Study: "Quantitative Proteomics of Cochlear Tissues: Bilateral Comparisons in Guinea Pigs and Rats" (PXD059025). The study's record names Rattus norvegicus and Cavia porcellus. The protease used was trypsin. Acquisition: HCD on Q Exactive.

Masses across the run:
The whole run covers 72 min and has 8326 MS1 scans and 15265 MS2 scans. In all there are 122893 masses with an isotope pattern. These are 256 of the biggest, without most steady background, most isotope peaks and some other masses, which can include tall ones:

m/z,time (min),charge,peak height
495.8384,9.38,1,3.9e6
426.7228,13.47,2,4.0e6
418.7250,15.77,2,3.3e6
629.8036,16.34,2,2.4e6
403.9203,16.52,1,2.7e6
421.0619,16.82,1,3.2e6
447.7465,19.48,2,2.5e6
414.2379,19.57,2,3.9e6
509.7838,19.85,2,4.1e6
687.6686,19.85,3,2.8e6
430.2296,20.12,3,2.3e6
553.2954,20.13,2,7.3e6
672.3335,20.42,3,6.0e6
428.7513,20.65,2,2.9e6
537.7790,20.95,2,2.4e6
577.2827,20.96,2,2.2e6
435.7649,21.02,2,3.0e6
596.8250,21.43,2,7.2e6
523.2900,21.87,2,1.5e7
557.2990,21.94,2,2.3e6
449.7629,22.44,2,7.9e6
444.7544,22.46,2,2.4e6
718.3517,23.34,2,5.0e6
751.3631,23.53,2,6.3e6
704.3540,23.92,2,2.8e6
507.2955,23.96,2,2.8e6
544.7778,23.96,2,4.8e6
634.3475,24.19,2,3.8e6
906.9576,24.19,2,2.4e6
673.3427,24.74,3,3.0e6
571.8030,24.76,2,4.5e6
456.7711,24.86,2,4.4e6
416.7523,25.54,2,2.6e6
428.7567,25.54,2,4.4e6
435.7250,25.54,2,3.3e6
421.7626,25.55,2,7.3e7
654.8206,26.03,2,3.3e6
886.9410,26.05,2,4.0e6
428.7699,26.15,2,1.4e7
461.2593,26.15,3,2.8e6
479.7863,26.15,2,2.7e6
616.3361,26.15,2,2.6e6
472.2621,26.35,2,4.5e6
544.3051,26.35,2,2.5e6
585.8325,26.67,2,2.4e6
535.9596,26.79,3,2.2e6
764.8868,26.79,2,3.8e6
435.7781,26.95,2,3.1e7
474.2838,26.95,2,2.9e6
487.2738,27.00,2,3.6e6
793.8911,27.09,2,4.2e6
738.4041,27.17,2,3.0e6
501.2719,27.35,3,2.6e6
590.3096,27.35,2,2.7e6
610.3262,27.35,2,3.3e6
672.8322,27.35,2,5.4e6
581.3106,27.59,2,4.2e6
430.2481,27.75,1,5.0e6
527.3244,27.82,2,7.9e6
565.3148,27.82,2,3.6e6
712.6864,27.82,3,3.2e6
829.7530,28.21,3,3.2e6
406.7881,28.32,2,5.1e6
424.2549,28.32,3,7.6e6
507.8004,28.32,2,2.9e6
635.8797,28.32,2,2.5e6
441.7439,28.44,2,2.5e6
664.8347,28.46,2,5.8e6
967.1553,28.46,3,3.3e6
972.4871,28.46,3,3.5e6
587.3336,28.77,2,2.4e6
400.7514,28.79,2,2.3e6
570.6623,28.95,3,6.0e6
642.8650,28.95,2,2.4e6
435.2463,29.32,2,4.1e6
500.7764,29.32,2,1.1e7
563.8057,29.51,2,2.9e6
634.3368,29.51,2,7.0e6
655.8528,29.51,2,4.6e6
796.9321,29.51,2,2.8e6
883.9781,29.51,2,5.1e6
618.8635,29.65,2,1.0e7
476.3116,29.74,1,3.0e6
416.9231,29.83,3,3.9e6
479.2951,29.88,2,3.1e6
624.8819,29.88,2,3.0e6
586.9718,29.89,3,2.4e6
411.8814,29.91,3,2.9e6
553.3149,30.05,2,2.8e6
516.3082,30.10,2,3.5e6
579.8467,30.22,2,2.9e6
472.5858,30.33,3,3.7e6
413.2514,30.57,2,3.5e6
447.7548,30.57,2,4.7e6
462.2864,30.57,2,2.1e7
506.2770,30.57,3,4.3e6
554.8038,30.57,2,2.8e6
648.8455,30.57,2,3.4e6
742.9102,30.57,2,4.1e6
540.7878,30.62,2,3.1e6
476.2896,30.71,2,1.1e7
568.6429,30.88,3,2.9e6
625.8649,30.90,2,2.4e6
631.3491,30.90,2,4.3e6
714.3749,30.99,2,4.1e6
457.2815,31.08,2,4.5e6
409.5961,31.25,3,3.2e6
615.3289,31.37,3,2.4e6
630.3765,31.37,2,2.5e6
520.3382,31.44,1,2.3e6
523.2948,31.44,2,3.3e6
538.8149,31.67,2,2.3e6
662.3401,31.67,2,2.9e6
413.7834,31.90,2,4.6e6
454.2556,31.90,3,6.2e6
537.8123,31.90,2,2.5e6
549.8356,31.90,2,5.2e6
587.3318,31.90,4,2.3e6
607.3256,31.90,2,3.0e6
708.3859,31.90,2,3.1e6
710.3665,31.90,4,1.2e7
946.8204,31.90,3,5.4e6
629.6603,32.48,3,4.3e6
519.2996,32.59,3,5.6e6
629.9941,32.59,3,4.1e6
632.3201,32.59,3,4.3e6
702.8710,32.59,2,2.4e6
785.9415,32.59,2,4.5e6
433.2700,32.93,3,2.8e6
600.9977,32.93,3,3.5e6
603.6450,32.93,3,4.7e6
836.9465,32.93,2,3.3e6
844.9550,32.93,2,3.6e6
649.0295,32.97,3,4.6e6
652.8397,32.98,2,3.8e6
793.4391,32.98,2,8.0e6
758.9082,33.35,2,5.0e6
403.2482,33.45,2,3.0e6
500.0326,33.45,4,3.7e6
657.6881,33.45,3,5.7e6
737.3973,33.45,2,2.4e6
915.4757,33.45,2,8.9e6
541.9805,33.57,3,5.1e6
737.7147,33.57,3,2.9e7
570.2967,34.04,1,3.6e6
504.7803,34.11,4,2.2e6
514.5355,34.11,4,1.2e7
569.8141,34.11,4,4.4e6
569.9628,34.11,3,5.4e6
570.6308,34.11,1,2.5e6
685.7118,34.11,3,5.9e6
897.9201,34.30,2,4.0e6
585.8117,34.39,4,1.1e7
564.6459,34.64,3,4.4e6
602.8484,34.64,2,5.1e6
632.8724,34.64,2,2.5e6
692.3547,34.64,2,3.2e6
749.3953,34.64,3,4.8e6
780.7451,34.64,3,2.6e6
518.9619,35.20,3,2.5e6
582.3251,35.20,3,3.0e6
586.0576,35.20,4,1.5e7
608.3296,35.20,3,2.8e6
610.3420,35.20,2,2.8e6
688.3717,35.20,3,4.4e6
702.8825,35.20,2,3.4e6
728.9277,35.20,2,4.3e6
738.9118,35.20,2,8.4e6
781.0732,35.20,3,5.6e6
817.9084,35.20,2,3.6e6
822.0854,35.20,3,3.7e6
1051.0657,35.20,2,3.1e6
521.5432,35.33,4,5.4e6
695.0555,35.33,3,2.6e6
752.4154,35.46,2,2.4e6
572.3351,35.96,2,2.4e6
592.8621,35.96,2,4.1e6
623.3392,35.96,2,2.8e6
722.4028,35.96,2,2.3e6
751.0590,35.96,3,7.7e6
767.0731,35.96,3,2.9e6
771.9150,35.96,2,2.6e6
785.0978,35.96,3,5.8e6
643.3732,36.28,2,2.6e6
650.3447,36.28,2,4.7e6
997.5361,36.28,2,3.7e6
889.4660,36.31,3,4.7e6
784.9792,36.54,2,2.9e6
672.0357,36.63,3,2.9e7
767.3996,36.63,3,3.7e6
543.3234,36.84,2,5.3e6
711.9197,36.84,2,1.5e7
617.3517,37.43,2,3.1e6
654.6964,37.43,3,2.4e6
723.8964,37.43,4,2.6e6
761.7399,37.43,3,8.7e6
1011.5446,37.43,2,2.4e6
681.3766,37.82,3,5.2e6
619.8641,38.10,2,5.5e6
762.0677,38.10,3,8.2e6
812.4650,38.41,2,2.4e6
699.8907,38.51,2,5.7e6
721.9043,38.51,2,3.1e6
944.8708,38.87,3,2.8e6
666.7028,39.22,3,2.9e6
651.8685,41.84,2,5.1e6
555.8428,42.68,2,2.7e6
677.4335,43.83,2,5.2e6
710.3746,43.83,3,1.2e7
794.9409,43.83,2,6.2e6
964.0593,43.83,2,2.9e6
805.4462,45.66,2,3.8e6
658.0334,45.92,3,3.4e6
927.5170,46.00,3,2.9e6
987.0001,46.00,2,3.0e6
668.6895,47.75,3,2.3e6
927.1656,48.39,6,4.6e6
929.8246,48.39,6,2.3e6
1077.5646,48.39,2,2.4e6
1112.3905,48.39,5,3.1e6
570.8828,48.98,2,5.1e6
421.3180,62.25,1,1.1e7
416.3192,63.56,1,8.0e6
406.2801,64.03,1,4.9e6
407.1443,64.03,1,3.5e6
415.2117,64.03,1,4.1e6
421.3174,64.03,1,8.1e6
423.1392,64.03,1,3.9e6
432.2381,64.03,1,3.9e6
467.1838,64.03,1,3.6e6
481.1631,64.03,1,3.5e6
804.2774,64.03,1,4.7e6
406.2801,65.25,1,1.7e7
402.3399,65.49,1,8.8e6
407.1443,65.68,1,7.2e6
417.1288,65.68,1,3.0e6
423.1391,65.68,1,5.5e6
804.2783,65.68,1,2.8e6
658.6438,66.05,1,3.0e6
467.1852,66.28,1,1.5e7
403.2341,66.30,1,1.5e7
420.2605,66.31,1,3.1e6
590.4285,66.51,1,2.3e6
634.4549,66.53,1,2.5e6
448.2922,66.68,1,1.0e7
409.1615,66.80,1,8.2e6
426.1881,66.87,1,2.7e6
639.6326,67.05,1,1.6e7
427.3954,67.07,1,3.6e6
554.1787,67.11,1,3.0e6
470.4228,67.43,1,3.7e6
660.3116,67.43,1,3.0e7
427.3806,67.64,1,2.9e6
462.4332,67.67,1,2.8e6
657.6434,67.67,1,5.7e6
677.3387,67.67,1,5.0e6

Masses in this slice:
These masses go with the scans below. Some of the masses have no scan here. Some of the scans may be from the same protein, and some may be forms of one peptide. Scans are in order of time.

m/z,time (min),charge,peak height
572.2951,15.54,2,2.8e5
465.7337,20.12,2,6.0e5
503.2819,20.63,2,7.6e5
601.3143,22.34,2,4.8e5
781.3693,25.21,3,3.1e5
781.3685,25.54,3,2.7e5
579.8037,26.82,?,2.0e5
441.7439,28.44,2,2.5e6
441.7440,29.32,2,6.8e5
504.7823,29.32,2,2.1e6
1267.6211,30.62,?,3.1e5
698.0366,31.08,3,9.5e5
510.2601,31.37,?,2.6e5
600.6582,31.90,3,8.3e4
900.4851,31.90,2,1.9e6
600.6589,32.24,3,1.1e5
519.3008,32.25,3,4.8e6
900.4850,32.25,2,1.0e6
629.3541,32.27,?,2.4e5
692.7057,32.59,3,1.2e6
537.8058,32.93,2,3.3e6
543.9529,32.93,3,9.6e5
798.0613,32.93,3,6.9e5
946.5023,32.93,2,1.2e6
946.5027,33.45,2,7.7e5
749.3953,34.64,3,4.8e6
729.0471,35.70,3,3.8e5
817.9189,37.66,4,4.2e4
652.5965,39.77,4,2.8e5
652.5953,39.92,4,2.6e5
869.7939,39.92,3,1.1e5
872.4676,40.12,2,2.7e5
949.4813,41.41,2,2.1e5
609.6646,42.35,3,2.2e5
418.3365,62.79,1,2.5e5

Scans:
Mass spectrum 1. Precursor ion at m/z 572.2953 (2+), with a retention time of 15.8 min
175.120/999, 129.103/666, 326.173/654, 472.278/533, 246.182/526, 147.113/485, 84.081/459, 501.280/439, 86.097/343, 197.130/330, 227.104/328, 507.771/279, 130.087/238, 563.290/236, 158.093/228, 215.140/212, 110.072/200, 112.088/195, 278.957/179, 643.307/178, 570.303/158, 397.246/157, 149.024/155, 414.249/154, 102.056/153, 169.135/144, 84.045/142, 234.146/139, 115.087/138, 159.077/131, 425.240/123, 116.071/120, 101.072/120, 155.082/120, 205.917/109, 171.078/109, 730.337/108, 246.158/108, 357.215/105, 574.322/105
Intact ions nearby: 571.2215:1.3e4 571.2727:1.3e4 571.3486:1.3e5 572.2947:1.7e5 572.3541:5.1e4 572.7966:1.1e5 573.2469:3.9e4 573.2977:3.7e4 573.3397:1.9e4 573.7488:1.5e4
Fragment ions: y1 +R = 175.120, y2 +A = 246.158, y4 +PA = 414.249, y5 +S = 501.280, y9^2+ = 507.771, b5 = 643.307, b6 +S = 730.337, y1-NH3 = 158.093, a1 = 102.056, a2 = 215.140, precursor-H2O^2+ = 563.290, imm(E-H2O) = 84.045, imm(L/I) = 86.097, imm(R-NH3) = 112.088
Best match: ELREDSPAAR
Confidence: 0.99
Other possibilities: none
Source protein: Periaxin (A0A286XX21, Cavia porcellus)

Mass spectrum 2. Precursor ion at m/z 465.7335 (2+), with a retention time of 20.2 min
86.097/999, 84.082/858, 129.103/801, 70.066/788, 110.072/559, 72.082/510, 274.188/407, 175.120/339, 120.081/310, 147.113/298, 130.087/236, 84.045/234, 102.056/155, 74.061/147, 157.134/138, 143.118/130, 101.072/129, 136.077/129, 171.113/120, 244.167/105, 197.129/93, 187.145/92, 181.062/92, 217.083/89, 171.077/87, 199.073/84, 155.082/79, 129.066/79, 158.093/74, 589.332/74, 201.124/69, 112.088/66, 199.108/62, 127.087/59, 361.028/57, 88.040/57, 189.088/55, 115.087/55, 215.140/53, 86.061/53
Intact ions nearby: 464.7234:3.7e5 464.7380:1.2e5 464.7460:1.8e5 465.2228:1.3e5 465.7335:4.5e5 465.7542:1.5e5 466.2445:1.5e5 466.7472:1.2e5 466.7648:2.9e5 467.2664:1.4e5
Fragment ions: y1 +R = 175.120, y2 +V = 274.188, y5 +TVD = 589.332, y1-NH3 = 158.093, a1 = 102.056, a2 = 217.083, imm(P) = 70.066, imm(V) = 72.082, imm(T) = 74.061, imm(E-H2O) = 84.045, imm(D) = 88.040, imm(R-NH3) = 112.088
Best match: EDPTVDVR
Confidence: 0.90
Other possibilities: none
Source protein: VWFA domain-containing protein (Col6a1, A0A286XF06, Cavia porcellus)

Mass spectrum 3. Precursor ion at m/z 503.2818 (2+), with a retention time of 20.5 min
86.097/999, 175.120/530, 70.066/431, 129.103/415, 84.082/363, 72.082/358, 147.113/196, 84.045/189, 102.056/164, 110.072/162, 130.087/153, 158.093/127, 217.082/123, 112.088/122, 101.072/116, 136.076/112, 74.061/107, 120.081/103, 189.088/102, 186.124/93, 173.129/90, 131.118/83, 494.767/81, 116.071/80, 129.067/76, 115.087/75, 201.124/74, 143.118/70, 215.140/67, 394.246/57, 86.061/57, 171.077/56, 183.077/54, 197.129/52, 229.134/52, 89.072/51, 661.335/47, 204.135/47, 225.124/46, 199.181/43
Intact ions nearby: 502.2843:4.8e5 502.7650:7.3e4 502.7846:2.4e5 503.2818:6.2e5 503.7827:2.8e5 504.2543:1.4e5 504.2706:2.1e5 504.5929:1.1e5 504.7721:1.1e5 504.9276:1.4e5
Fragment ions: y1 +R = 175.120, b5 = 661.335, y1-NH3 = 158.093, y2-NH3 = 229.134, precursor-NH3^2+ = 494.767, imm(V) = 72.082, imm(E-H2O) = 84.045, imm(E) = 102.056, imm(R-NH3) = 112.088, imm(F) = 120.081
Best match: RFVEEVAR
Confidence: 0.90
Other possibilities: none
Source protein: Collagen alpha-2(VI) chain (COL6A2, A0A286XUN7, Cavia porcellus)

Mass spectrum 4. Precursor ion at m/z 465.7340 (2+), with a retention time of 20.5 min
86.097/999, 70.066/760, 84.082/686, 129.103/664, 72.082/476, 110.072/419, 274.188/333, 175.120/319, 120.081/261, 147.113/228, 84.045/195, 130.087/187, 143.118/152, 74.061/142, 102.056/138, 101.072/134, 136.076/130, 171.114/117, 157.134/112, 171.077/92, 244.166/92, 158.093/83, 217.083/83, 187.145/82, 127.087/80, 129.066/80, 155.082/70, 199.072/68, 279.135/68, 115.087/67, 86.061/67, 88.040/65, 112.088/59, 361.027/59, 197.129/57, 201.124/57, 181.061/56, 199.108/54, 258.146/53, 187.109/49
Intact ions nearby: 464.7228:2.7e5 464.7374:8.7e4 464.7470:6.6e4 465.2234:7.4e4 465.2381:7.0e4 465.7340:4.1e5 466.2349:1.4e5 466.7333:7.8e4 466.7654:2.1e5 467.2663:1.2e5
Fragment ions: y1 +R = 175.120, y2 +V = 274.188, y1-NH3 = 158.093, a1 = 102.056, a2 = 217.083, imm(P) = 70.066, imm(V) = 72.082, imm(T) = 74.061, imm(E-H2O) = 84.045, imm(D) = 88.040, imm(R-NH3) = 112.088
Best match: EDPTVDVR
Confidence: 0.90
Other possibilities: none
Source protein: VWFA domain-containing protein (Col6a1, A0A286XF06, Cavia porcellus)

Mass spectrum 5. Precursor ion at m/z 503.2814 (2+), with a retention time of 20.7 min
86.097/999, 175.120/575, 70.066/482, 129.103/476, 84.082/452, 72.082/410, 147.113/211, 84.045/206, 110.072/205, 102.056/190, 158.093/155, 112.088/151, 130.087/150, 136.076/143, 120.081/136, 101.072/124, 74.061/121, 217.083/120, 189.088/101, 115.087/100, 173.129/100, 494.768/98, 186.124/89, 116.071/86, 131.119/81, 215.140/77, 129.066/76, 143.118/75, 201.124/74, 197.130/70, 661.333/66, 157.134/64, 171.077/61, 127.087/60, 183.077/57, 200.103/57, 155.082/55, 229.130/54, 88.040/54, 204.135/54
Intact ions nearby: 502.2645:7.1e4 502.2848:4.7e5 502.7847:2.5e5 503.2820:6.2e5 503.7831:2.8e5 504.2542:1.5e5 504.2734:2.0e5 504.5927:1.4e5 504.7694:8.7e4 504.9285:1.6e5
Fragment ions: y1 +R = 175.120, b5 = 661.333, y1-NH3 = 158.093, y2-NH3 = 229.130, precursor-NH3^2+ = 494.768, imm(V) = 72.082, imm(E-H2O) = 84.045, imm(E) = 102.056, imm(R-NH3) = 112.088, imm(F) = 120.081
Best match: RFVEEVAR
Confidence: 0.90
Other possibilities: none
Source protein: Collagen alpha-2(VI) chain (COL6A2, A0A286XUN7, Cavia porcellus)

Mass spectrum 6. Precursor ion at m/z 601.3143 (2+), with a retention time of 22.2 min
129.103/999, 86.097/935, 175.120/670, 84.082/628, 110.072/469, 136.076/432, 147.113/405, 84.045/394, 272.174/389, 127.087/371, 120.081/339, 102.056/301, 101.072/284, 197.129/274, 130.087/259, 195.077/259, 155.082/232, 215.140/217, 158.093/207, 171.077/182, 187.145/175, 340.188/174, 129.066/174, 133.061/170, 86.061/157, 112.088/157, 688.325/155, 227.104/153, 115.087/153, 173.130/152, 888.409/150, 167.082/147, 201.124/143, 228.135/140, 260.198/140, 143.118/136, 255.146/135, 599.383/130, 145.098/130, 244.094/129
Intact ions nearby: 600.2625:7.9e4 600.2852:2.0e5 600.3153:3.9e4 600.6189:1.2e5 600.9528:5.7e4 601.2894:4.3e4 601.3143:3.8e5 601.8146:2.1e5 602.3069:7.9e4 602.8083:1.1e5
Fragment ions: y1 +R = 175.120, y2 +P = 272.174, y6 = 688.325, y8 +AE = 888.409, b2 +LT = 215.140, y1-NH3 = 158.093, y2-NH3 = 255.146, b2-H2O = 197.129, a2 = 187.145, imm(E-H2O) = 84.045, imm(L/I) = 86.097, imm(E) = 102.056, imm(R-NH3) = 112.088
Best match: LTVAESEAEPR
Confidence: 0.99
Other possibilities: none
Source protein: Bifunctional glutamate/proline--tRNA ligase (EPRS1, A0A286XVI6, Cavia porcellus)

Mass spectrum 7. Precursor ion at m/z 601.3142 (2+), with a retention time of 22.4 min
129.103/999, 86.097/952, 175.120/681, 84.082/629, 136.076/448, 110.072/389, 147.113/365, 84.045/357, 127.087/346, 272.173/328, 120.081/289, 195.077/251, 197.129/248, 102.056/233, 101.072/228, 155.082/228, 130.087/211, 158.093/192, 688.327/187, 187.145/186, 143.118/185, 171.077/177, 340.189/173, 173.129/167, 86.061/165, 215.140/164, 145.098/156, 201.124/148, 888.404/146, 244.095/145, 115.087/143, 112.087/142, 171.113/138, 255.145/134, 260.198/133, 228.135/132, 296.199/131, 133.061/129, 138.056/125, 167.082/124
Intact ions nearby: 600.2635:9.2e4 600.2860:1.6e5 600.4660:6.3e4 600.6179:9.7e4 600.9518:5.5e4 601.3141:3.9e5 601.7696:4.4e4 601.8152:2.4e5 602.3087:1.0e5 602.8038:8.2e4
The same precursor as scan 6 and at about the same time. The peaks in common include scan 6's b2, y1, y2, y6 and y8.
Fragment ions: y1 +R = 175.120, y2 +P = 272.173, y6 = 688.327, y8 +AE = 888.404, b2 +LT = 215.140, y1-NH3 = 158.093, y2-NH3 = 255.145, b2-H2O = 197.129, b3-H2O = 296.199, a2 = 187.145, imm(E-H2O) = 84.045, imm(L/I) = 86.097, imm(E) = 102.056, imm(R-NH3) = 112.087
Best match: LTVAESEAEPR
Confidence: 0.99
Other possibilities: none
Source protein: Bifunctional glutamate/proline--tRNA ligase (EPRS1, A0A286XVI6, Cavia porcellus)

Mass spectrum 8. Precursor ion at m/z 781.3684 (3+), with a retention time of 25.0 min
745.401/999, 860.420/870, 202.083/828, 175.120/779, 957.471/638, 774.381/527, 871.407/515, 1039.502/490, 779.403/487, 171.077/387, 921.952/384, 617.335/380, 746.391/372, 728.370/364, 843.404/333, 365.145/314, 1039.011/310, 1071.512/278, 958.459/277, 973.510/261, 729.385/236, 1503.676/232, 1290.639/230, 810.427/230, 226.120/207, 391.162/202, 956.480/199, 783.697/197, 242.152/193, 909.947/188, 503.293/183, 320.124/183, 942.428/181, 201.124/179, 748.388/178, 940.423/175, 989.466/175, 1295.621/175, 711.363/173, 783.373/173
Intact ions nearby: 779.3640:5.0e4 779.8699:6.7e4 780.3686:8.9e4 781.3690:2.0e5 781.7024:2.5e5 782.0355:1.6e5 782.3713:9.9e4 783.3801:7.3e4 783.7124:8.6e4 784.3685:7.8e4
Fragment ions: y1 +R = 175.120, y4 +TIN = 503.293, y5 +N = 617.335, y6 +Q = 745.401, y7 +D = 860.420, y8 +I = 973.510, y11 +STE = 1290.639, y17^2+ = 989.466, b2 +SN = 202.083, b3 +Y = 365.145, y6-NH3 = 728.370, y7-NH3 = 843.404, y8-NH3 = 956.480, y17-CH4SO^2+ = 957.471
Best match: SNYATM[Oxidation]RPDSTEIDQNTINR
Confidence: 0.90
Other possibilities: none
Source protein: Collagen alpha-2(VI) chain (COL6A2, A0A286XUN7, Cavia porcellus)

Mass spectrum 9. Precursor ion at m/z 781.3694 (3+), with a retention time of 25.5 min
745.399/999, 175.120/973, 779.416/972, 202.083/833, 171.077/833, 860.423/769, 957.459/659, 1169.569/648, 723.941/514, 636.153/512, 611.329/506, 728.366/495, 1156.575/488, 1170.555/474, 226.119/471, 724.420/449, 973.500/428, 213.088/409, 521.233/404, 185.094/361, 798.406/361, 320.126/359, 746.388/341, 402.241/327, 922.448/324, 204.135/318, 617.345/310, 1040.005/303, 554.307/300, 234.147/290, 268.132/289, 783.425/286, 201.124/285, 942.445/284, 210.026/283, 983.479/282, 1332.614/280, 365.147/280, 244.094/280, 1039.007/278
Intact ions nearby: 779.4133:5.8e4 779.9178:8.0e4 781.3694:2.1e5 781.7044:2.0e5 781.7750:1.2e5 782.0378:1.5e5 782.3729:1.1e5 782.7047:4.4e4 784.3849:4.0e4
The same precursor as scan 8. Shared peaks include scan 8's b2, b3, y1, y5, y6, y7 and y8.
Fragment ions: y1 +R = 175.120, y3 +IN = 402.241, y5 +NT = 617.345, y6 +Q = 745.399, y7 +D = 860.423, y8 +I = 973.500, b2 +SN = 202.083, b3 +Y = 365.147, y6-NH3 = 728.366, internal ATM[Oxidation] = 320.126
Best match: SNYATM[Oxidation]RPDSTEIDQNTINR
Confidence: 0.90
Other possibilities: none
Source protein: Collagen alpha-2(VI) chain (COL6A2, A0A286XUN7, Cavia porcellus)

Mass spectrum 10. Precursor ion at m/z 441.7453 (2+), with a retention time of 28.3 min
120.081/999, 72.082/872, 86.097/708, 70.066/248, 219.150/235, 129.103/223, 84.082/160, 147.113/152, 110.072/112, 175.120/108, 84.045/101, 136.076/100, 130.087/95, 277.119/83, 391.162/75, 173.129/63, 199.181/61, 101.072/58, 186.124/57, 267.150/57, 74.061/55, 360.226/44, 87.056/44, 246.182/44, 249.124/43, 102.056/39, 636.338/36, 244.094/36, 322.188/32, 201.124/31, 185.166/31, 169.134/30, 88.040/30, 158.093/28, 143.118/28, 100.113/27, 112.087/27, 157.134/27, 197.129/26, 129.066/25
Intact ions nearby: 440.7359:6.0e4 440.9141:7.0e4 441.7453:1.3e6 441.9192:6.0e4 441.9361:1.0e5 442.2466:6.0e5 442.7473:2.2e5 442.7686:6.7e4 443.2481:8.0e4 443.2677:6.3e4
Fragment ions: y1 +K = 147.113, y2 +V = 246.182, y3 +N = 360.226, y5 +FE = 636.338, y1-H2O = 129.103, y1-NH3 = 130.087, a2 = 219.150, internal EN = 244.094, internal FE-CO = 249.124, internal FE = 277.119, internal FEN = 391.162, imm(V) = 72.082, imm(E-H2O) = 84.045, imm(K-NH3) = 84.082, imm(N) = 87.056, imm(E) = 102.056, imm(F) = 120.081
Best match: VFFENVK
Confidence: 0.98
Other possibilities: none
Source protein: Periaxin (A0A286XX21, Cavia porcellus)

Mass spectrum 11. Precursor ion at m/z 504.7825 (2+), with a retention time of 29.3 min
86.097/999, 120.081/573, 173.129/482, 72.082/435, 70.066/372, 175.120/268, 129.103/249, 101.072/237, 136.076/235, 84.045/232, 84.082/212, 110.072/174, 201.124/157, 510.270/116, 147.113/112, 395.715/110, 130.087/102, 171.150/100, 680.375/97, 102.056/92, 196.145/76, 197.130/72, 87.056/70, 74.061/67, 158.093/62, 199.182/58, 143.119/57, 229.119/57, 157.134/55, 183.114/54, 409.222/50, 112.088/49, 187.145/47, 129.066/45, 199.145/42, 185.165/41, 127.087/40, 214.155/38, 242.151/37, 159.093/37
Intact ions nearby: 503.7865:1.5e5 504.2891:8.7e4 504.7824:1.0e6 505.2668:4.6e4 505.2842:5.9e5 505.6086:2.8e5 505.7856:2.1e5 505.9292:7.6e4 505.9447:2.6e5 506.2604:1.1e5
Fragment ions: y1 +R = 175.120, y3 +SF = 409.222, y4 +T = 510.270, y6 +GI = 680.375, b2 +SL = 201.124, y1-NH3 = 158.093, y7-H2O^2+ = 395.715, b2-H2O = 183.114, a2 = 173.129, internal LQ-CO = 214.155, internal LQ = 242.151, imm(T) = 74.061, imm(Q-NH3) = 84.045, imm(L/I) = 86.097, imm(Q) = 101.072, imm(R-NH3) = 112.088, imm(F) = 120.081
Best match: SLQGITSFR
Confidence: 0.99
Other possibilities: none
Source protein: Collagen alpha-2(VI) chain (COL6A2, A0A286XUN7, Cavia porcellus)

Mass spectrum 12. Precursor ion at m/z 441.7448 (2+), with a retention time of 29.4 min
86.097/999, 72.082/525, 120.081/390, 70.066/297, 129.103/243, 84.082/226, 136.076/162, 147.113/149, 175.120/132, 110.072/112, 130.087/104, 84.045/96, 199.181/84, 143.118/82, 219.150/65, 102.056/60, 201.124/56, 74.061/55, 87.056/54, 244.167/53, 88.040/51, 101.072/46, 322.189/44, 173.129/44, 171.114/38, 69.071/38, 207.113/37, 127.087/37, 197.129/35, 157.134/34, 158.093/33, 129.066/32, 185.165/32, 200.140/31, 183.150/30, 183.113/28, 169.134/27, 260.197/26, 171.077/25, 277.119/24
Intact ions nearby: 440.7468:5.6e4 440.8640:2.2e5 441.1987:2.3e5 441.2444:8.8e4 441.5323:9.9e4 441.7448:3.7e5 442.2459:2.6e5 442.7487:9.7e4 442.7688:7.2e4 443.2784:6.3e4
Fragment ions: y1 +K = 147.113, y1-H2O = 129.103, y1-NH3 = 130.087, a2 = 219.150, imm(V) = 72.082, imm(E-H2O) = 84.045, imm(K-NH3) = 84.082, imm(N) = 87.056, imm(E) = 102.056, imm(F) = 120.081
Best match: VFFENVK
Confidence: 0.60
Other possibilities: none
Source protein: Periaxin (A0A286XX21, Cavia porcellus), if the peptide is right

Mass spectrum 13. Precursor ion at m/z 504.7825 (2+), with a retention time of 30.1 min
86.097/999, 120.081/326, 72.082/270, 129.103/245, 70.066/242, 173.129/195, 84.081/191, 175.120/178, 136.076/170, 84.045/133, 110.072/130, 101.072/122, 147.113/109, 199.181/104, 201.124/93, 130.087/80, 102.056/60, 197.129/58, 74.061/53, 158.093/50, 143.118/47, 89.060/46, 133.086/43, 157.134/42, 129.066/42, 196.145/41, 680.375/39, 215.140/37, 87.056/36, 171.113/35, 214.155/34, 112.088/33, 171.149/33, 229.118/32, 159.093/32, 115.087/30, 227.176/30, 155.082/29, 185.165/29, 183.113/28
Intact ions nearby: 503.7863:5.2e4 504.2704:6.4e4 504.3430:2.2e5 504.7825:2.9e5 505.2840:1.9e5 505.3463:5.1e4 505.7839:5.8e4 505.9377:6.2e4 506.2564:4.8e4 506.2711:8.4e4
The same precursor as scan 11. Recurring here: that scan's b2, y1 and y6.
Fragment ions: y1 +R = 175.120, y6 = 680.375, b2 +SL = 201.124, y1-NH3 = 158.093, b2-H2O = 183.113, a2 = 173.129, internal GI-CO = 143.118, internal GI = 171.113, internal IT-H2O = 197.129, internal IT = 215.140, imm(T) = 74.061, imm(Q-NH3) = 84.045, imm(L/I) = 86.097, imm(Q) = 101.072, imm(R-NH3) = 112.088, imm(F) = 120.081
Best match: SLQGITSFR
Confidence: 0.90
Other possibilities: none
Source protein: Collagen alpha-2(VI) chain (COL6A2, A0A286XUN7, Cavia porcellus)

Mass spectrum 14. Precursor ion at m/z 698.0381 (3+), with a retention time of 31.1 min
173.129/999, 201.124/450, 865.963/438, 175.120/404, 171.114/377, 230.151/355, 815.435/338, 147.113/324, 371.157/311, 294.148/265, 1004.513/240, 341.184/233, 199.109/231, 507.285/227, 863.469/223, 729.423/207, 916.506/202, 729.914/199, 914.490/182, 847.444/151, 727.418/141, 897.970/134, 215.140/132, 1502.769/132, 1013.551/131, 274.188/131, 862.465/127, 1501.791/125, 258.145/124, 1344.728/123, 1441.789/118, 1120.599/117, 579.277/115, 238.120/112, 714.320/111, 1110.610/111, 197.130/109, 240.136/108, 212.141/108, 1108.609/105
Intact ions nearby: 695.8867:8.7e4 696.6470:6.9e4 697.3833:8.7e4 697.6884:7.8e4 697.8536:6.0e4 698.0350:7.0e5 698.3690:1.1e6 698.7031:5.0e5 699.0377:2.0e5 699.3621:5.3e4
Fragment ions: y1 +K = 147.113, y2 +M[Oxidation] = 294.148, y6 = 714.320, y16^2+ = 847.444, y17^2+ +T = 897.970, b2 +TV = 201.124, y2-CH4SO = 230.151, y5-CH4SO = 579.277, y10-CH4SO = 1004.513, y13-CH4SO = 1344.728, y16-CH4SO^2+ = 815.435, y17-CH4SO^2+ = 865.963, a2 = 173.129, internal GTV-H2O = 240.136, internal GTV = 258.145, internal PTGD = 371.157
Best match: TVPTGDLALRPGTVAGYEM[Oxidation]K
Confidence: 0.90
Other possibilities: none
Source protein: Periaxin (A0A286XX21, Cavia porcellus)

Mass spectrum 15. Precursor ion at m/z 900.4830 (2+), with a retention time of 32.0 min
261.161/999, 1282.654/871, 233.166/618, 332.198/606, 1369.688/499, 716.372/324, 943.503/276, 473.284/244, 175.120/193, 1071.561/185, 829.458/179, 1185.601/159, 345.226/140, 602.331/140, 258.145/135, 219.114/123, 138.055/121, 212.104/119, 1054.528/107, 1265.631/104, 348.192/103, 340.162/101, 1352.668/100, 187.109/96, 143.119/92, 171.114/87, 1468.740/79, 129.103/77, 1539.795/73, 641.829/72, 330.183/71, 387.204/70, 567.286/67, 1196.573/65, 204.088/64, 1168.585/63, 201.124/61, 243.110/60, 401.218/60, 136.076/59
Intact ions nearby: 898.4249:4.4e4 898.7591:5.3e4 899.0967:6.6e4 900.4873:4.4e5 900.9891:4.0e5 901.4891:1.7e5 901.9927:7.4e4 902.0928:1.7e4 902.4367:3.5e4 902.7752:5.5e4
Fragment ions: y1 +R = 175.120, y3 +GL = 345.226, y4 +Q = 473.284, y5 +E = 602.331, y6 +N = 716.372, y7 +L = 829.458, y8 +N = 943.503, y9 +Q = 1071.561, y10 +N = 1185.601, y11 +P = 1282.654, y11^2+ = 641.829, y12 +S = 1369.688, y14 +AV = 1539.795, b2 +LF = 261.161, b3 +A = 332.198, y9-NH3 = 1054.528, y10-NH3 = 1168.585, y11-NH3 = 1265.631, y12-NH3 = 1352.668, a2 = 233.166, internal AV-CO = 143.119, internal AV = 171.114, internal VS = 187.109, internal PN = 212.104, internal FA = 219.114, internal NQ = 243.110, internal AVS = 258.145, internal PNQ = 340.162
Best match: LFAVSPNQNLNEQGLR
Confidence: 0.99
Other possibilities: none
Source protein: Collagen alpha-2(VI) chain (COL6A2, A0A286XUN7, Cavia porcellus)

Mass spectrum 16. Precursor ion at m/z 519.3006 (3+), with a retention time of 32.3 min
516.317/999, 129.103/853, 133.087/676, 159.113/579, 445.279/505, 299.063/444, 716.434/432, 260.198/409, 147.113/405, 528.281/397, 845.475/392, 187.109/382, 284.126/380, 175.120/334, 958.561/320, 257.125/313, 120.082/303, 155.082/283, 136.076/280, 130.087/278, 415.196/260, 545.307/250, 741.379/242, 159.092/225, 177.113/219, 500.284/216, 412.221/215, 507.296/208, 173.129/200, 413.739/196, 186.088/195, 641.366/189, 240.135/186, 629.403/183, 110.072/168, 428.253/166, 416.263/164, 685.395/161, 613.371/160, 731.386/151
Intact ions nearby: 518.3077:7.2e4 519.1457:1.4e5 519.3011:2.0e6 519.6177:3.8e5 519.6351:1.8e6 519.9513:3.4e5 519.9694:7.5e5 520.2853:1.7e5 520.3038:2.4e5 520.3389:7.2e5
Fragment ions: y1 +K = 147.113, y6 = 629.403, b12^2+ = 641.366, y1-H2O = 129.103, y1-NH3 = 130.087
Best match: LLNRAETEAALVQK
Confidence: 0.60
Other possibilities: EIIEKSEKHTTIK (prob. 0.05)
Source protein: Coiled-coil domain 40 molecular ruler complex subunit (Ccdc40, A0A8I6ANF0, Rattus norvegicus), if the peptide is right

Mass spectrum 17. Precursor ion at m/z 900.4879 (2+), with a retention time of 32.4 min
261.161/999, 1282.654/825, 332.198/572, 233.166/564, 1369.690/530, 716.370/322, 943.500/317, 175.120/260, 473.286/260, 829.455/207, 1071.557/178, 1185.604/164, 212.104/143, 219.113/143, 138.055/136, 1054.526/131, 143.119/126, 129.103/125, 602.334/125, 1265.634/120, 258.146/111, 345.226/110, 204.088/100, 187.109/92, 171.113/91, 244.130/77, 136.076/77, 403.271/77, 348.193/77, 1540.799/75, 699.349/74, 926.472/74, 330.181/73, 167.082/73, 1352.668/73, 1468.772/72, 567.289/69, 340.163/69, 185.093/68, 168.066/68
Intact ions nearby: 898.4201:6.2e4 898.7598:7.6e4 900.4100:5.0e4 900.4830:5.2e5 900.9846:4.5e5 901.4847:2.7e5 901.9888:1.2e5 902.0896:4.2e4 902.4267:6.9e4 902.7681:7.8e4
The same precursor as scan 15 and at about the same time. The peaks in common include that scan's y5, y6, y7, y8, y9, y10, y11 and y12.
Fragment ions: y1 +R = 175.120, y3 +GL = 345.226, y4 +Q = 473.286, y5 +E = 602.334, y6 +N = 716.370, y7 +L = 829.455, y8 +N = 943.500, y9 +Q = 1071.557, y10 +N = 1185.604, y11 +P = 1282.654, y12 +S = 1369.690, b2 +LF = 261.161, b3 +A = 332.198, y6-NH3 = 699.349, y8-NH3 = 926.472, y9-NH3 = 1054.526, y11-NH3 = 1265.634, y12-NH3 = 1352.668, a2 = 233.166, internal AV-CO = 143.119, internal SP-H2O = 167.082, internal AV = 171.113, internal SP = 185.093, internal VS = 187.109, internal PN = 212.104, internal FA = 219.113, internal AVS = 258.146, internal PNQ = 340.163, internal PNQNL = 567.289
Best match: LFAVSPNQNLNEQGLR
Confidence: 0.99
Other possibilities: none
Source protein: Collagen alpha-2(VI) chain (COL6A2, A0A286XUN7, Cavia porcellus)

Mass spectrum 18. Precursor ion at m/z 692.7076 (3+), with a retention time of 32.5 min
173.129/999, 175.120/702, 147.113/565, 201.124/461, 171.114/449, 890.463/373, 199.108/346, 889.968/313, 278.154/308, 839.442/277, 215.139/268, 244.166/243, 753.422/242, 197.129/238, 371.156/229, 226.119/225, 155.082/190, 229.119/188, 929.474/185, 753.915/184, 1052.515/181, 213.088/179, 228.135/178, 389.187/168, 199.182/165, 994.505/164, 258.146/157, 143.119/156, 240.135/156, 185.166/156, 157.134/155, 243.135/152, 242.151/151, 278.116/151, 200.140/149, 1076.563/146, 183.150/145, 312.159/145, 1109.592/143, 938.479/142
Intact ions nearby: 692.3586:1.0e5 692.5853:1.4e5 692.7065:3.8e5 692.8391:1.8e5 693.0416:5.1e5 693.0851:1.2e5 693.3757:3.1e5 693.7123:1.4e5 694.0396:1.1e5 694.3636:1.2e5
Relative to scan 14, this peptide measures about 15.99 Da lighter. The peaks in common include that scan's b2 and y1. Moved by the same mass, divided by the ion's charge: that scan's y2 to 278.154, y16^2+ to 839.442, y17^2+ to 889.968.
Fragment ions: y1 +K = 147.113, y2 +M = 278.154, y10 = 1052.515, y14^2+ = 753.422, y16^2+ +GD = 839.442, y17^2+ +T = 889.968, y18^2+ +P = 938.479, b2 +TV = 201.124, b16^2+ = 753.915, y3-H2O = 389.187, y18-H2O^2+ = 929.474, a2 = 173.129, internal VAG = 228.135, internal GTV-H2O = 240.135, internal GTV = 258.146, internal PTGD = 371.156, y17^2+ isotope = 890.463
Best match: TVPTGDLALRPGTVAGYEMK
Confidence: 0.90
Other possibilities: none
Source protein: Periaxin (A0A286XX21, Cavia porcellus)

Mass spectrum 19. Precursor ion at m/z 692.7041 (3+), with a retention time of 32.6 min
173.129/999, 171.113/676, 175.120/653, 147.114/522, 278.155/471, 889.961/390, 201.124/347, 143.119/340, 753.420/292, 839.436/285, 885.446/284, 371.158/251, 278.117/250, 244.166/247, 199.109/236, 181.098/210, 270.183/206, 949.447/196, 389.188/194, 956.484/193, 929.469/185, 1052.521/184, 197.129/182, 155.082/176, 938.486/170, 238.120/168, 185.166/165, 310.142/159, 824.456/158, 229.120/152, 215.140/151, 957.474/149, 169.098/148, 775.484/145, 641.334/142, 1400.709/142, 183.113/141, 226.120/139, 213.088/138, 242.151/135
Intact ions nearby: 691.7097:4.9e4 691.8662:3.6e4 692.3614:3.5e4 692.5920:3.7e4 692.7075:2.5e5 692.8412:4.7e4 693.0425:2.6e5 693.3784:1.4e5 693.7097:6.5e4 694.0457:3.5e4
The same precursor as scan 18 and at about the same time. Shared peaks include scan 18's b2, y1, y2, y10, y14^2+, y16^2+, y17^2+ and y18^2+.
Fragment ions: y1 +K = 147.114, y2 +M = 278.155, y10 = 1052.521, y14^2+ = 753.420, y16^2+ +GD = 839.436, y17^2+ +T = 889.961, y18^2+ +P = 938.486, b2 +TV = 201.124, y3-H2O = 389.188, b2-H2O = 183.113, b19-H2O^2+ = 956.484, a2 = 173.129, a3 = 270.183, internal VA-CO = 143.119, internal PG = 155.082, internal VA = 171.113, internal PT-H2O = 181.098, internal VP = 197.129, internal PT = 199.109, internal DL = 229.120, internal PTGD = 371.158
Best match: TVPTGDLALRPGTVAGYEMK
Confidence: 0.90
Other possibilities: none
Source protein: Periaxin (A0A286XX21, Cavia porcellus)

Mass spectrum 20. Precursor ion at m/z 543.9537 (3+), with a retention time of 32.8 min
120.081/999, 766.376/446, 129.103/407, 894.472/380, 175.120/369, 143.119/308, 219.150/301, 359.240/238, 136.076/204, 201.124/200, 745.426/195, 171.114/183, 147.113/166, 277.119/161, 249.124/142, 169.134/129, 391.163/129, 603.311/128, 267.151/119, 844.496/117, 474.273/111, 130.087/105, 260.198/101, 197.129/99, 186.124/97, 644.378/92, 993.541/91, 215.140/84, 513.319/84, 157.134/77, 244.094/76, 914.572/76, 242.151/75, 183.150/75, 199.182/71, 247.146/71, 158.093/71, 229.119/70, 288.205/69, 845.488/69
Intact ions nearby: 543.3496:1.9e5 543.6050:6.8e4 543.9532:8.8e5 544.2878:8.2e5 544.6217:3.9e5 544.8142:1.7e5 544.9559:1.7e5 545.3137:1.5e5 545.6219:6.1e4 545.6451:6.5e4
Fragment ions: y1 +R = 175.120, y2 +L = 288.205, y3 +A = 359.240, y4 +D = 474.273, y5 +E = 603.311, y6 +Y = 766.376, y7 +K = 894.472, y8 +V = 993.541, b2 +VF = 247.146, y1-NH3 = 158.093, a2 = 219.150, internal EN = 244.094, internal FE-CO = 249.124, internal FE = 277.119, internal FEN = 391.163, imm(F) = 120.081, imm(Y) = 136.076
Best match: VFFENVKYEDALR
Confidence: 0.99
Other possibilities: none
Source protein: Periaxin (A0A286XX21, Cavia porcellus)

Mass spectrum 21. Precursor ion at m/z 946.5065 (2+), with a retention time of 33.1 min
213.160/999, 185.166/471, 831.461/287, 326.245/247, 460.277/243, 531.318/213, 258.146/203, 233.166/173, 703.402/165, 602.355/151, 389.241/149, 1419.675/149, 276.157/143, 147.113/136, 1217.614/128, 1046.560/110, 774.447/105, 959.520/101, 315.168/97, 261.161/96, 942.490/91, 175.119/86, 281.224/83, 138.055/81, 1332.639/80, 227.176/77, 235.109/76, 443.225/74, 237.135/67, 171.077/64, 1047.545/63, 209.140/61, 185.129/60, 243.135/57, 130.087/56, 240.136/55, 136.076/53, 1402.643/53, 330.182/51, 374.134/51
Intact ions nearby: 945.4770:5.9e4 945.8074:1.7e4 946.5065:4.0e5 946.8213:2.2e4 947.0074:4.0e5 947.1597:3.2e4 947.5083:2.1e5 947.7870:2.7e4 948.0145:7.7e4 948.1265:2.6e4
Fragment ions: y1 +K = 147.113, y2 +E = 276.157, y3 +I = 389.241, y4 +A = 460.277, y5 +A = 531.318, y6 +A = 602.355, y7 +T = 703.402, y9 +GA = 831.461, y10 +Q = 959.520, y11 +S = 1046.560, y13 +GN = 1217.614, y14 +D = 1332.639, y15 +S = 1419.675, b2 +VL = 213.160, b3 +L = 326.245, y1-NH3 = 130.087, y2-H2O = 258.146, y10-NH3 = 942.490, y15-NH3 = 1402.643, a2 = 185.166, internal AI = 185.129, internal LL = 227.176, internal LF-CO = 233.166, internal FS = 235.109, internal IE = 243.135, internal LF = 261.161, internal ATAA = 315.168, internal SDGN = 374.134
Best match: VLLFSDGNSQGATAAAIEK
Confidence: 0.99
Other possibilities: none
Source protein: VWFA domain-containing protein (Col6a1, A0A286XF06, Cavia porcellus)

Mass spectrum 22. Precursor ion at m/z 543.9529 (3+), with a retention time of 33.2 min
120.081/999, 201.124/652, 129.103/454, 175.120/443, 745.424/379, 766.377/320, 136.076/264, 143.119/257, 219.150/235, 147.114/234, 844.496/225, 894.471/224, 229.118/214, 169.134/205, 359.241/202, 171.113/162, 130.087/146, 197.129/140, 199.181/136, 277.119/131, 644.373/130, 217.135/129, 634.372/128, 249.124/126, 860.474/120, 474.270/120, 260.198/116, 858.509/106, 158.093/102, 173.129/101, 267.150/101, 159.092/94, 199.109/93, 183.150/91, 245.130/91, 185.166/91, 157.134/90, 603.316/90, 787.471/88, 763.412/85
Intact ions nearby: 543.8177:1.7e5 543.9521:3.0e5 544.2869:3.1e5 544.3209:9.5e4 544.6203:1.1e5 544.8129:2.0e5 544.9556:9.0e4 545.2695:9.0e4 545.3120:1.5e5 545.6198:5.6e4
Same precursor as scan 20 and at about the same time. Recurring here: scan 20's y1, y3, y4, y5, y6 and y7.
Fragment ions: y1 +R = 175.120, y3 +AL = 359.241, y4 +D = 474.270, y5 +E = 603.316, y6 +Y = 766.377, y7 +K = 894.471, y1-NH3 = 158.093, a2 = 219.150, imm(F) = 120.081, imm(Y) = 136.076
Best match: VFFENVKYEDALR
Confidence: 0.99
Other possibilities: none
Source protein: Periaxin (A0A286XX21, Cavia porcellus)

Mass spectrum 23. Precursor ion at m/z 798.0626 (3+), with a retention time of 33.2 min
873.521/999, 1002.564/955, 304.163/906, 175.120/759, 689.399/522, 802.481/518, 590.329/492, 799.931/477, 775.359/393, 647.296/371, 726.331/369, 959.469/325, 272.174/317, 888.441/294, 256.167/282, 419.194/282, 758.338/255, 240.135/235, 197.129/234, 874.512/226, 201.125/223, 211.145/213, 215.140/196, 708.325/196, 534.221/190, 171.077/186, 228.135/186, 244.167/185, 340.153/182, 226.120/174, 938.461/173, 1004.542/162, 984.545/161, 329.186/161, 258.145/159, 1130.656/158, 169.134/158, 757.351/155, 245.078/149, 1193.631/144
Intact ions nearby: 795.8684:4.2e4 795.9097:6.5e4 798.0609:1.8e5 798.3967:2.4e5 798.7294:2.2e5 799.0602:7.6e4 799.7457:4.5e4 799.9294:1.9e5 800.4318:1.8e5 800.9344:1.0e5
Fragment ions: y1 +R = 175.120, y2 +E = 304.163, y3 +D = 419.194, y4 +D = 534.221, y5 +L = 647.296, y6 +Q = 775.359, y7 +I = 888.441, y8 +A = 959.469, b3 +VGV = 256.167, y6-H2O = 757.351, y6-NH3 = 758.338, b13-H2O^2+ = 708.325
Best match: VGVVQYSHEGTFEAIQLDDER
Confidence: 0.90
Other possibilities: none
Source protein: Collagen alpha-2(VI) chain (COL6A2, A0A286XUN7, Cavia porcellus)

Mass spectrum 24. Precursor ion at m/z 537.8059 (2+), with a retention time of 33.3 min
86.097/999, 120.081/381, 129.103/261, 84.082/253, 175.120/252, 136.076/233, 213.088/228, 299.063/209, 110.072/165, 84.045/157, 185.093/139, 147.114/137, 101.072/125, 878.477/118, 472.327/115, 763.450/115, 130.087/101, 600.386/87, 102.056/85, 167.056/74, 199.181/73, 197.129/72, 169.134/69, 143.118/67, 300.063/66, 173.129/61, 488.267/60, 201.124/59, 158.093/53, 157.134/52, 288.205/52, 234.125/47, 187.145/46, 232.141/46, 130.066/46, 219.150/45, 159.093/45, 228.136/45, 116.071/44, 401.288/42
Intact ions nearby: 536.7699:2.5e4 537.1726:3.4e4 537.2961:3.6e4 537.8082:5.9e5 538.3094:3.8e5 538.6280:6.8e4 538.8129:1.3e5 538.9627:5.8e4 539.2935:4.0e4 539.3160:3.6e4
Fragment ions: y1 +R = 175.120, y2 +L = 288.205, y3 +L = 401.288, y4 +A = 472.327, y5 +Q = 600.386, y6 +Y = 763.450, y7 +D = 878.477, y8^2+ +P = 488.267, b2 +VP = 197.129, y1-NH3 = 158.093, a2 = 169.134, internal PD-CO = 185.093, internal PD = 213.088, imm(Q-NH3) = 84.045, imm(L/I) = 86.097, imm(Q) = 101.072, imm(Y) = 136.076
Best match: VPDYQALLR
Confidence: 0.99
Other possibilities: none
Source protein: VWFA domain-containing protein (Col6a1, A0A286XF06, Cavia porcellus)

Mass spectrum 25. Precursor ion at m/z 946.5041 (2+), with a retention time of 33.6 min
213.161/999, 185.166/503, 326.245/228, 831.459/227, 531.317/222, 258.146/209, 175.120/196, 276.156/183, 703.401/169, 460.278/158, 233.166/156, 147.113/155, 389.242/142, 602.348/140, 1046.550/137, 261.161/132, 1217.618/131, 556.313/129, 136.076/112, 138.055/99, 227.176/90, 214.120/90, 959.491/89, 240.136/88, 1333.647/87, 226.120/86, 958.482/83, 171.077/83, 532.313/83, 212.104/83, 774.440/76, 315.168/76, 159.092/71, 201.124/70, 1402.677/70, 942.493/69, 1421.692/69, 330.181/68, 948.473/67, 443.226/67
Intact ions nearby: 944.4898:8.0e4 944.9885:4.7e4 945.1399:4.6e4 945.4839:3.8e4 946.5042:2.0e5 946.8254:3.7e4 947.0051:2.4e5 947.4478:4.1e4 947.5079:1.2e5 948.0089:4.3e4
Same precursor as scan 21. The peaks in common include scan 21's y3, y4, y5, y6, y7, y9, y11 and y13.
Fragment ions: y1 +K = 147.113, y2 +E = 276.156, y3 +I = 389.242, y4 +A = 460.278, y5 +A = 531.317, y6 +A = 602.348, y7 +T = 703.401, y8 +A = 774.440, y9 +G = 831.459, y11 +SQ = 1046.550, y13 +GN = 1217.618, b2 +VL = 213.161, b3 +L = 326.245, y2-H2O = 258.146, y10-NH3 = 942.493, a2 = 185.166, internal AAA = 214.120, internal LL = 227.176, internal LF-CO = 233.166, internal LF = 261.161, internal ATAA = 315.168
Best match: VLLFSDGNSQGATAAAIEK
Confidence: 0.99
Other possibilities: none
Source protein: VWFA domain-containing protein (Col6a1, A0A286XF06, Cavia porcellus)

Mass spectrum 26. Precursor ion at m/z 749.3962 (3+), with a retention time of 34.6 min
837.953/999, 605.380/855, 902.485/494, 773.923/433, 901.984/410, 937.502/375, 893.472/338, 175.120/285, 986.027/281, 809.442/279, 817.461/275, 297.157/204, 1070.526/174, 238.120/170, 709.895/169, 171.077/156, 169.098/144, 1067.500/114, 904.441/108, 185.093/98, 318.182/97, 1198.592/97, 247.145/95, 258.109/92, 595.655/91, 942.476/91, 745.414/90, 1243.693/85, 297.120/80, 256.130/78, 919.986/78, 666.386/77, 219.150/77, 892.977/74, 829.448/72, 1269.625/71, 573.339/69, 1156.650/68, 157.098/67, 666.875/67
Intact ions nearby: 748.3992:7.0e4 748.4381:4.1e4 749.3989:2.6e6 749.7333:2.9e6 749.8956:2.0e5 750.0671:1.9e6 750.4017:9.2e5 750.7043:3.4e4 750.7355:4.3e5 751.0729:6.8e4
Fragment ions: y1 +R = 175.120, y5 = 605.380, y7 +PD = 817.461, y13^2+ = 709.895, y14^2+ +A = 745.414, y15^2+ +G = 773.923, y16^2+ +A = 809.442, y17^2+ +G = 837.953, y18^2+ +Q = 901.984, y19^2+ +A = 937.502, y20^2+ +P = 986.027, y10-NH3 = 1156.650, y11-NH3 = 1243.693, y17-NH3^2+ = 829.448, y18-H2O^2+ = 892.977, y18-NH3^2+ = 893.472, b2-H2O = 171.077, b3-H2O = 258.109, internal SP-CO = 157.098, internal PA = 169.098, internal SP = 185.093, internal SPA-H2O = 238.120, internal SPA = 256.130, internal PAQ = 297.157, internal LGF = 318.182, y18^2+ isotope = 902.485
Best match: TSSPAQGAGASASSLRPDLGFLR
Confidence: 0.99
Other possibilities: none
Source protein: Plasmolipin (PLLP, A0A286XTD5, Cavia porcellus)

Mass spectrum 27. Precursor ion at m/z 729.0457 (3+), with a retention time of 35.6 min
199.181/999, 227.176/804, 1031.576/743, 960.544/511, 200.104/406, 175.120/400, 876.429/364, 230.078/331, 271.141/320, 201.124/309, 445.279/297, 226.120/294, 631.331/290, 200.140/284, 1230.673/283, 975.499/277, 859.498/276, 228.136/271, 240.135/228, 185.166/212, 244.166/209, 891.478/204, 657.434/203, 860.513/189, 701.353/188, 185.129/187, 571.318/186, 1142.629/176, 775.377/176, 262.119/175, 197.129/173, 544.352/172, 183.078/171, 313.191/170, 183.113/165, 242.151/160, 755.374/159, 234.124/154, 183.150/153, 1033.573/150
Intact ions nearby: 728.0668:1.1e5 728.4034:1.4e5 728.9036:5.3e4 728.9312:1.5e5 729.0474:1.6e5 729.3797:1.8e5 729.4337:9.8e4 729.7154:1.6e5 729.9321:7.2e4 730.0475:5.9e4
Fragment ions: y6 = 631.331, y8 +GS = 775.377, y9 +T = 876.429, y10 +V = 975.499, b3 +GVN = 271.141
Best match: GVNFAVVITDGHVTGSPC[Carbamidomethyl]GGIK
Confidence: 0.60
Other possibilities: none
Source protein: Collagen alpha-2(VI) chain (COL6A2, A0A286XUN7, Cavia porcellus), if the peptide is right
Further peaks fit a co-eluting peptide: ILAQATSDLVNAIK/2 at m/z 728.93, with b2 = 227.176, y4 = 445.279, y5 = 544.352, y6 = 657.434, y8 = 859.498, y9 = 960.544, y10 = 1031.576, y12 = 1230.673

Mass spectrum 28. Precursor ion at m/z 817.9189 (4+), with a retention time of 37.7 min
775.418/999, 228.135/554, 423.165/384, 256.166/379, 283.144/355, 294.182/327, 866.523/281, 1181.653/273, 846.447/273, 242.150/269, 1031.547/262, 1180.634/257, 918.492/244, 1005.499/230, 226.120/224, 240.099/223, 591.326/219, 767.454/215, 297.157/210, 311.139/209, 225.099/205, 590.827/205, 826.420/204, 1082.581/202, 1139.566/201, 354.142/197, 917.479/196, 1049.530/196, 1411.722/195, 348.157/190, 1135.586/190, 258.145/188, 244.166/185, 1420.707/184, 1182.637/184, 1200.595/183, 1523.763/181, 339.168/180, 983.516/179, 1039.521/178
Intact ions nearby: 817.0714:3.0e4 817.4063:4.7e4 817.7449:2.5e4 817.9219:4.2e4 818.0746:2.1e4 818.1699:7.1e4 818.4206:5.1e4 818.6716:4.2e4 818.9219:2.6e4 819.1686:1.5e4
Relative to scan 23, the neutral mass is about 876.48 Da heavier. Recurring here: that scan's b3. Moved by the same mass: that scan's y2 to 1180.634 (y10 here), y5 to 1523.763 (y13 here).
Fragment ions: y2 +FK = 294.182, y10 = 1180.634, y10^2+ = 590.827, y13 +LDD = 1523.763, y14^2+ +Q = 826.420, y16^2+ +AI = 918.492, y20^2+ = 1135.586, b3 +VGV = 256.166, b11-H2O = 1139.566, internal FEA = 348.157, internal SHE = 354.142, y10^2+ isotope = 591.326
Best match: VGVVQYSHEGTFEAIQLDDERINSLSSFK
Confidence: 0.90
Other possibilities: none
Source protein: Collagen alpha-2(VI) chain (COL6A2, A0A286XUN7, Cavia porcellus)

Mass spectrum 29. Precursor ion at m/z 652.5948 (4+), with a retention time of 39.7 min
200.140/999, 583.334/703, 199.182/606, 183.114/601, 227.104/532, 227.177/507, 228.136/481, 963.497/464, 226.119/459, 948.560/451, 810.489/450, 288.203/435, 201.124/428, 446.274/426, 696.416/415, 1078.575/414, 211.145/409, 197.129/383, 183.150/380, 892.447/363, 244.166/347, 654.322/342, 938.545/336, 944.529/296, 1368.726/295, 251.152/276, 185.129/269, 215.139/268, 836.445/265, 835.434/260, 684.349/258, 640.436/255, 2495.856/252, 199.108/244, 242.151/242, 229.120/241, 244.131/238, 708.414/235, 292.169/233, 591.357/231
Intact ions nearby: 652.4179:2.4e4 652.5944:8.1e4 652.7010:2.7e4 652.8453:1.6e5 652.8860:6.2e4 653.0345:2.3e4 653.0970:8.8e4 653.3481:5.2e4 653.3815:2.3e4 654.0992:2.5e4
Fragment ions: y4 = 446.274, y5 +H = 583.334, y5^2+ = 292.169, y6 +I = 696.416, y8 +EI = 938.545, y12 = 1368.726, b2 +NL = 228.136, a2 = 200.140, internal GAL = 242.151
Best match: NLVWNAGALHYSDEVEIIHGLTR
Confidence: 0.90
Other possibilities: none
Source protein: VWFA domain-containing protein (Col6a1, A0A286XF06, Cavia porcellus)

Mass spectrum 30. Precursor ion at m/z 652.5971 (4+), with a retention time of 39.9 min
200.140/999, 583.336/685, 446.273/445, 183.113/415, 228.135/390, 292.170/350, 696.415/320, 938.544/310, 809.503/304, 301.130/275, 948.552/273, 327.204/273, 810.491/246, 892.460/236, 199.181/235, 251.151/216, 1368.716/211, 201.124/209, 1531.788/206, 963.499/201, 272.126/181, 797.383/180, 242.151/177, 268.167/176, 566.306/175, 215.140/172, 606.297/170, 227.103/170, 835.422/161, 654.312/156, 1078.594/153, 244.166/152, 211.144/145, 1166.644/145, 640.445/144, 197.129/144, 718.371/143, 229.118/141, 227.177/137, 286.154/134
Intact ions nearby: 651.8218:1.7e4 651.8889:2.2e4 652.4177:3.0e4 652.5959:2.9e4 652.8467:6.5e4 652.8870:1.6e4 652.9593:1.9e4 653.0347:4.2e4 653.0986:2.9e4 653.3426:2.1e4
The same precursor as scan 29 and at about the same time. The peaks in common include that scan's b2, y4, y5, y5^2+, y6, y8 and y12.
Fragment ions: y4 = 446.273, y5 +H = 583.336, y5^2+ = 292.170, y6 +I = 696.415, y7 +I = 809.503, y8 +E = 938.544, y10 +EV = 1166.644, y12 +SD = 1368.716, y13 +Y = 1531.788, b2 +NL = 228.135, b3 +V = 327.204, y5-NH3 = 566.306, a2 = 200.140, internal LT-H2O = 197.129, internal II-CO = 199.181, internal EV-CO = 201.124, internal LT = 215.140, internal II = 227.177, internal EV = 229.118, internal GAL = 242.151, internal LH = 251.151, internal VW = 286.154, internal WN = 301.130
Best match: NLVWNAGALHYSDEVEIIHGLTR
Confidence: 0.90
Other possibilities: none
Source protein: VWFA domain-containing protein (Col6a1, A0A286XF06, Cavia porcellus)

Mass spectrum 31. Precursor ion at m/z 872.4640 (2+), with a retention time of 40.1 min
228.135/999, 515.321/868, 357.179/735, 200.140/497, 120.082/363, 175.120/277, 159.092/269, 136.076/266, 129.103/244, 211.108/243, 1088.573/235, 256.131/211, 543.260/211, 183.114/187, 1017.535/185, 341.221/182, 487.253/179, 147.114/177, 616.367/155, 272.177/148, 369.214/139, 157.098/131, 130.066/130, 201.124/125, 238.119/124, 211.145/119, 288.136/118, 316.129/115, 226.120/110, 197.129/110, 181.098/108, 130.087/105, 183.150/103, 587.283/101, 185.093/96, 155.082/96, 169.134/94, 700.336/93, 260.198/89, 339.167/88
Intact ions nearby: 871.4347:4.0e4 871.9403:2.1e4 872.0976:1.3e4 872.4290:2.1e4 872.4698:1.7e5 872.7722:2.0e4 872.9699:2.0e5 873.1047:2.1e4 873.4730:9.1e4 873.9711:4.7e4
Fragment ions: y1 +K = 147.114, y2 +L = 260.198, y5 +PSA = 515.321, y6 +T = 616.367, y10 = 1017.535, y11 +A = 1088.573, b2 +NL = 228.135, b3 +E = 357.179, b4 +W = 543.260, y1-H2O = 129.103, y1-NH3 = 130.087, b2-NH3 = 211.108, b3-H2O = 339.167, a2 = 200.140, internal PS-CO = 157.098, internal PS = 185.093, internal PSA-H2O = 238.119, internal PSA = 256.131, internal TW = 288.136, internal EW = 316.129, internal PSAL = 369.214, imm(W) = 159.092
Best match: NLEWIAGGTWTPSALK
Confidence: 0.99
Other possibilities: none
Source protein: Collagen alpha-2(VI) chain (COL6A2, A0A286XUN7, Cavia porcellus)

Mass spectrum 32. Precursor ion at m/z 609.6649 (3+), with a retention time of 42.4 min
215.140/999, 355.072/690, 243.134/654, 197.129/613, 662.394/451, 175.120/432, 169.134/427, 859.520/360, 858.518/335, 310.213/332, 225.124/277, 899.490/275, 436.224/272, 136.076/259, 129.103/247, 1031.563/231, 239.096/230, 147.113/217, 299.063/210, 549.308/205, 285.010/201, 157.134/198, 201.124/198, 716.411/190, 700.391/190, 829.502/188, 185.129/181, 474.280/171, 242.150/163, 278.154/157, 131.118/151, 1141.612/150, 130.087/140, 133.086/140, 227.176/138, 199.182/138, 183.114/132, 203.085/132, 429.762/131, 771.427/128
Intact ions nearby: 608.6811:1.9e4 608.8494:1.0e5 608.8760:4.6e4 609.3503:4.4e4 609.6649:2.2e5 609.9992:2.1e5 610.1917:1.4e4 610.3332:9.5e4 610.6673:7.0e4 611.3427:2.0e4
Fragment ions: y1 +R = 175.120, y5 = 700.391, y6 +A = 771.427, y7 +Q = 899.490, y9 +EI = 1141.612, b2 +LQ = 242.150, b2-NH3 = 225.124
Best match: LQAMLEEIQAHLFQR
Confidence: 0.90
Other possibilities: none
Source protein: Bifunctional glutamate/proline--tRNA ligase (EPRS1, A0A286XVI6, Cavia porcellus)

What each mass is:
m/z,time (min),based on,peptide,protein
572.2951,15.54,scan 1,ELREDSPAAR,Periaxin (A0A286XX21)
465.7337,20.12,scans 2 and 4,EDPTVDVR,Col6a1
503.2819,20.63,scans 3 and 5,RFVEEVAR,COL6A2
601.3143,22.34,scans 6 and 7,LTVAESEAEPR,EPRS1
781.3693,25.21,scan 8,SNYATM[Oxidation]RPDSTEIDQNTINR,COL6A2
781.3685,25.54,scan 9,SNYATM[Oxidation]RPDSTEIDQNTINR,COL6A2
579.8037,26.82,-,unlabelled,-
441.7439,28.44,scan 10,VFFENVK,Periaxin (A0A286XX21)
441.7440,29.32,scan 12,VFFENVK (uncertain),"Periaxin (A0A286XX21), if the peptide is right"
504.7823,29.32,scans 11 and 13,SLQGITSFR,COL6A2
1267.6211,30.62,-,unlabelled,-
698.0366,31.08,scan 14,TVPTGDLALRPGTVAGYEM[Oxidation]K,Periaxin (A0A286XX21)
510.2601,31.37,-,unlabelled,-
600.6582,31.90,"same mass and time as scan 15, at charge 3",LFAVSPNQNLNEQGLR,COL6A2
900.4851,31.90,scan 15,LFAVSPNQNLNEQGLR,COL6A2
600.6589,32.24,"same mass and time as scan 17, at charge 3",LFAVSPNQNLNEQGLR,COL6A2
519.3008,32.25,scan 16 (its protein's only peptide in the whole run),LLNRAETEAALVQK (uncertain),"Ccdc40, if the peptide is right (rests on one peptide)"
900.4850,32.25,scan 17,LFAVSPNQNLNEQGLR,COL6A2
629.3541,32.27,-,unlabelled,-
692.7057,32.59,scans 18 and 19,TVPTGDLALRPGTVAGYEMK,Periaxin (A0A286XX21)
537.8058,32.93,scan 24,VPDYQALLR,Col6a1
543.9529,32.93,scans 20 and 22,VFFENVKYEDALR,Periaxin (A0A286XX21)
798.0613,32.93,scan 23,VGVVQYSHEGTFEAIQLDDER,COL6A2
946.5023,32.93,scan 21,VLLFSDGNSQGATAAAIEK,Col6a1
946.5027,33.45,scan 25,VLLFSDGNSQGATAAAIEK,Col6a1
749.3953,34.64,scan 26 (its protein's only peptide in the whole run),TSSPAQGAGASASSLRPDLGFLR,PLLP (rests on one peptide)
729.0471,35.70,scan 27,GVNFAVVITDGHVTGSPC[Carbamidomethyl]GGIK (uncertain),"COL6A2, if the peptide is right"
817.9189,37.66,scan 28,VGVVQYSHEGTFEAIQLDDERINSLSSFK,COL6A2
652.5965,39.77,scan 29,NLVWNAGALHYSDEVEIIHGLTR,Col6a1
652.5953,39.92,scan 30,NLVWNAGALHYSDEVEIIHGLTR,Col6a1
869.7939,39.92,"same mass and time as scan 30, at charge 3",NLVWNAGALHYSDEVEIIHGLTR,Col6a1
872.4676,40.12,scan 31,NLEWIAGGTWTPSALK,COL6A2
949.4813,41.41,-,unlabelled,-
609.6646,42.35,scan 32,LQAMLEEIQAHLFQR,EPRS1
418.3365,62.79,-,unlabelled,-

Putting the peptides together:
- Scans 1, 10, 14, 18, 19, 20 and 22: 4 peptides of Periaxin (A0A286XX21, Cavia porcellus). These scans cover residues 46-55, 70-82 and 99-118 of its 147 residues. Scan 12 may belong here too.
- Scans 2, 4, 21, 24, 25, 29 and 30: 4 peptides of VWFA domain-containing protein (Col6a1, A0A286XF06, Cavia porcellus). These scans cover residues 83-105, 785-792, 859-877 and 926-934 of its 948 residues.
- Scans 3, 5, 8, 9, 11, 13, 15, 17, 23, 28 and 31: 7 peptides of Collagen alpha-2(VI) chain (COL6A2, A0A286XUN7, Cavia porcellus). These scans cover residues 123-131, 188-203, 215-234, 661-689, 694-709 and 855-862 of its 1020 residues. Scan 27 may belong here too.
- Scans 6, 7 and 32: 2 peptides of Bifunctional glutamate/proline--tRNA ligase (EPRS1, A0A286XVI6, Cavia porcellus). These scans cover residues 1383-1408 of its 1505 residues.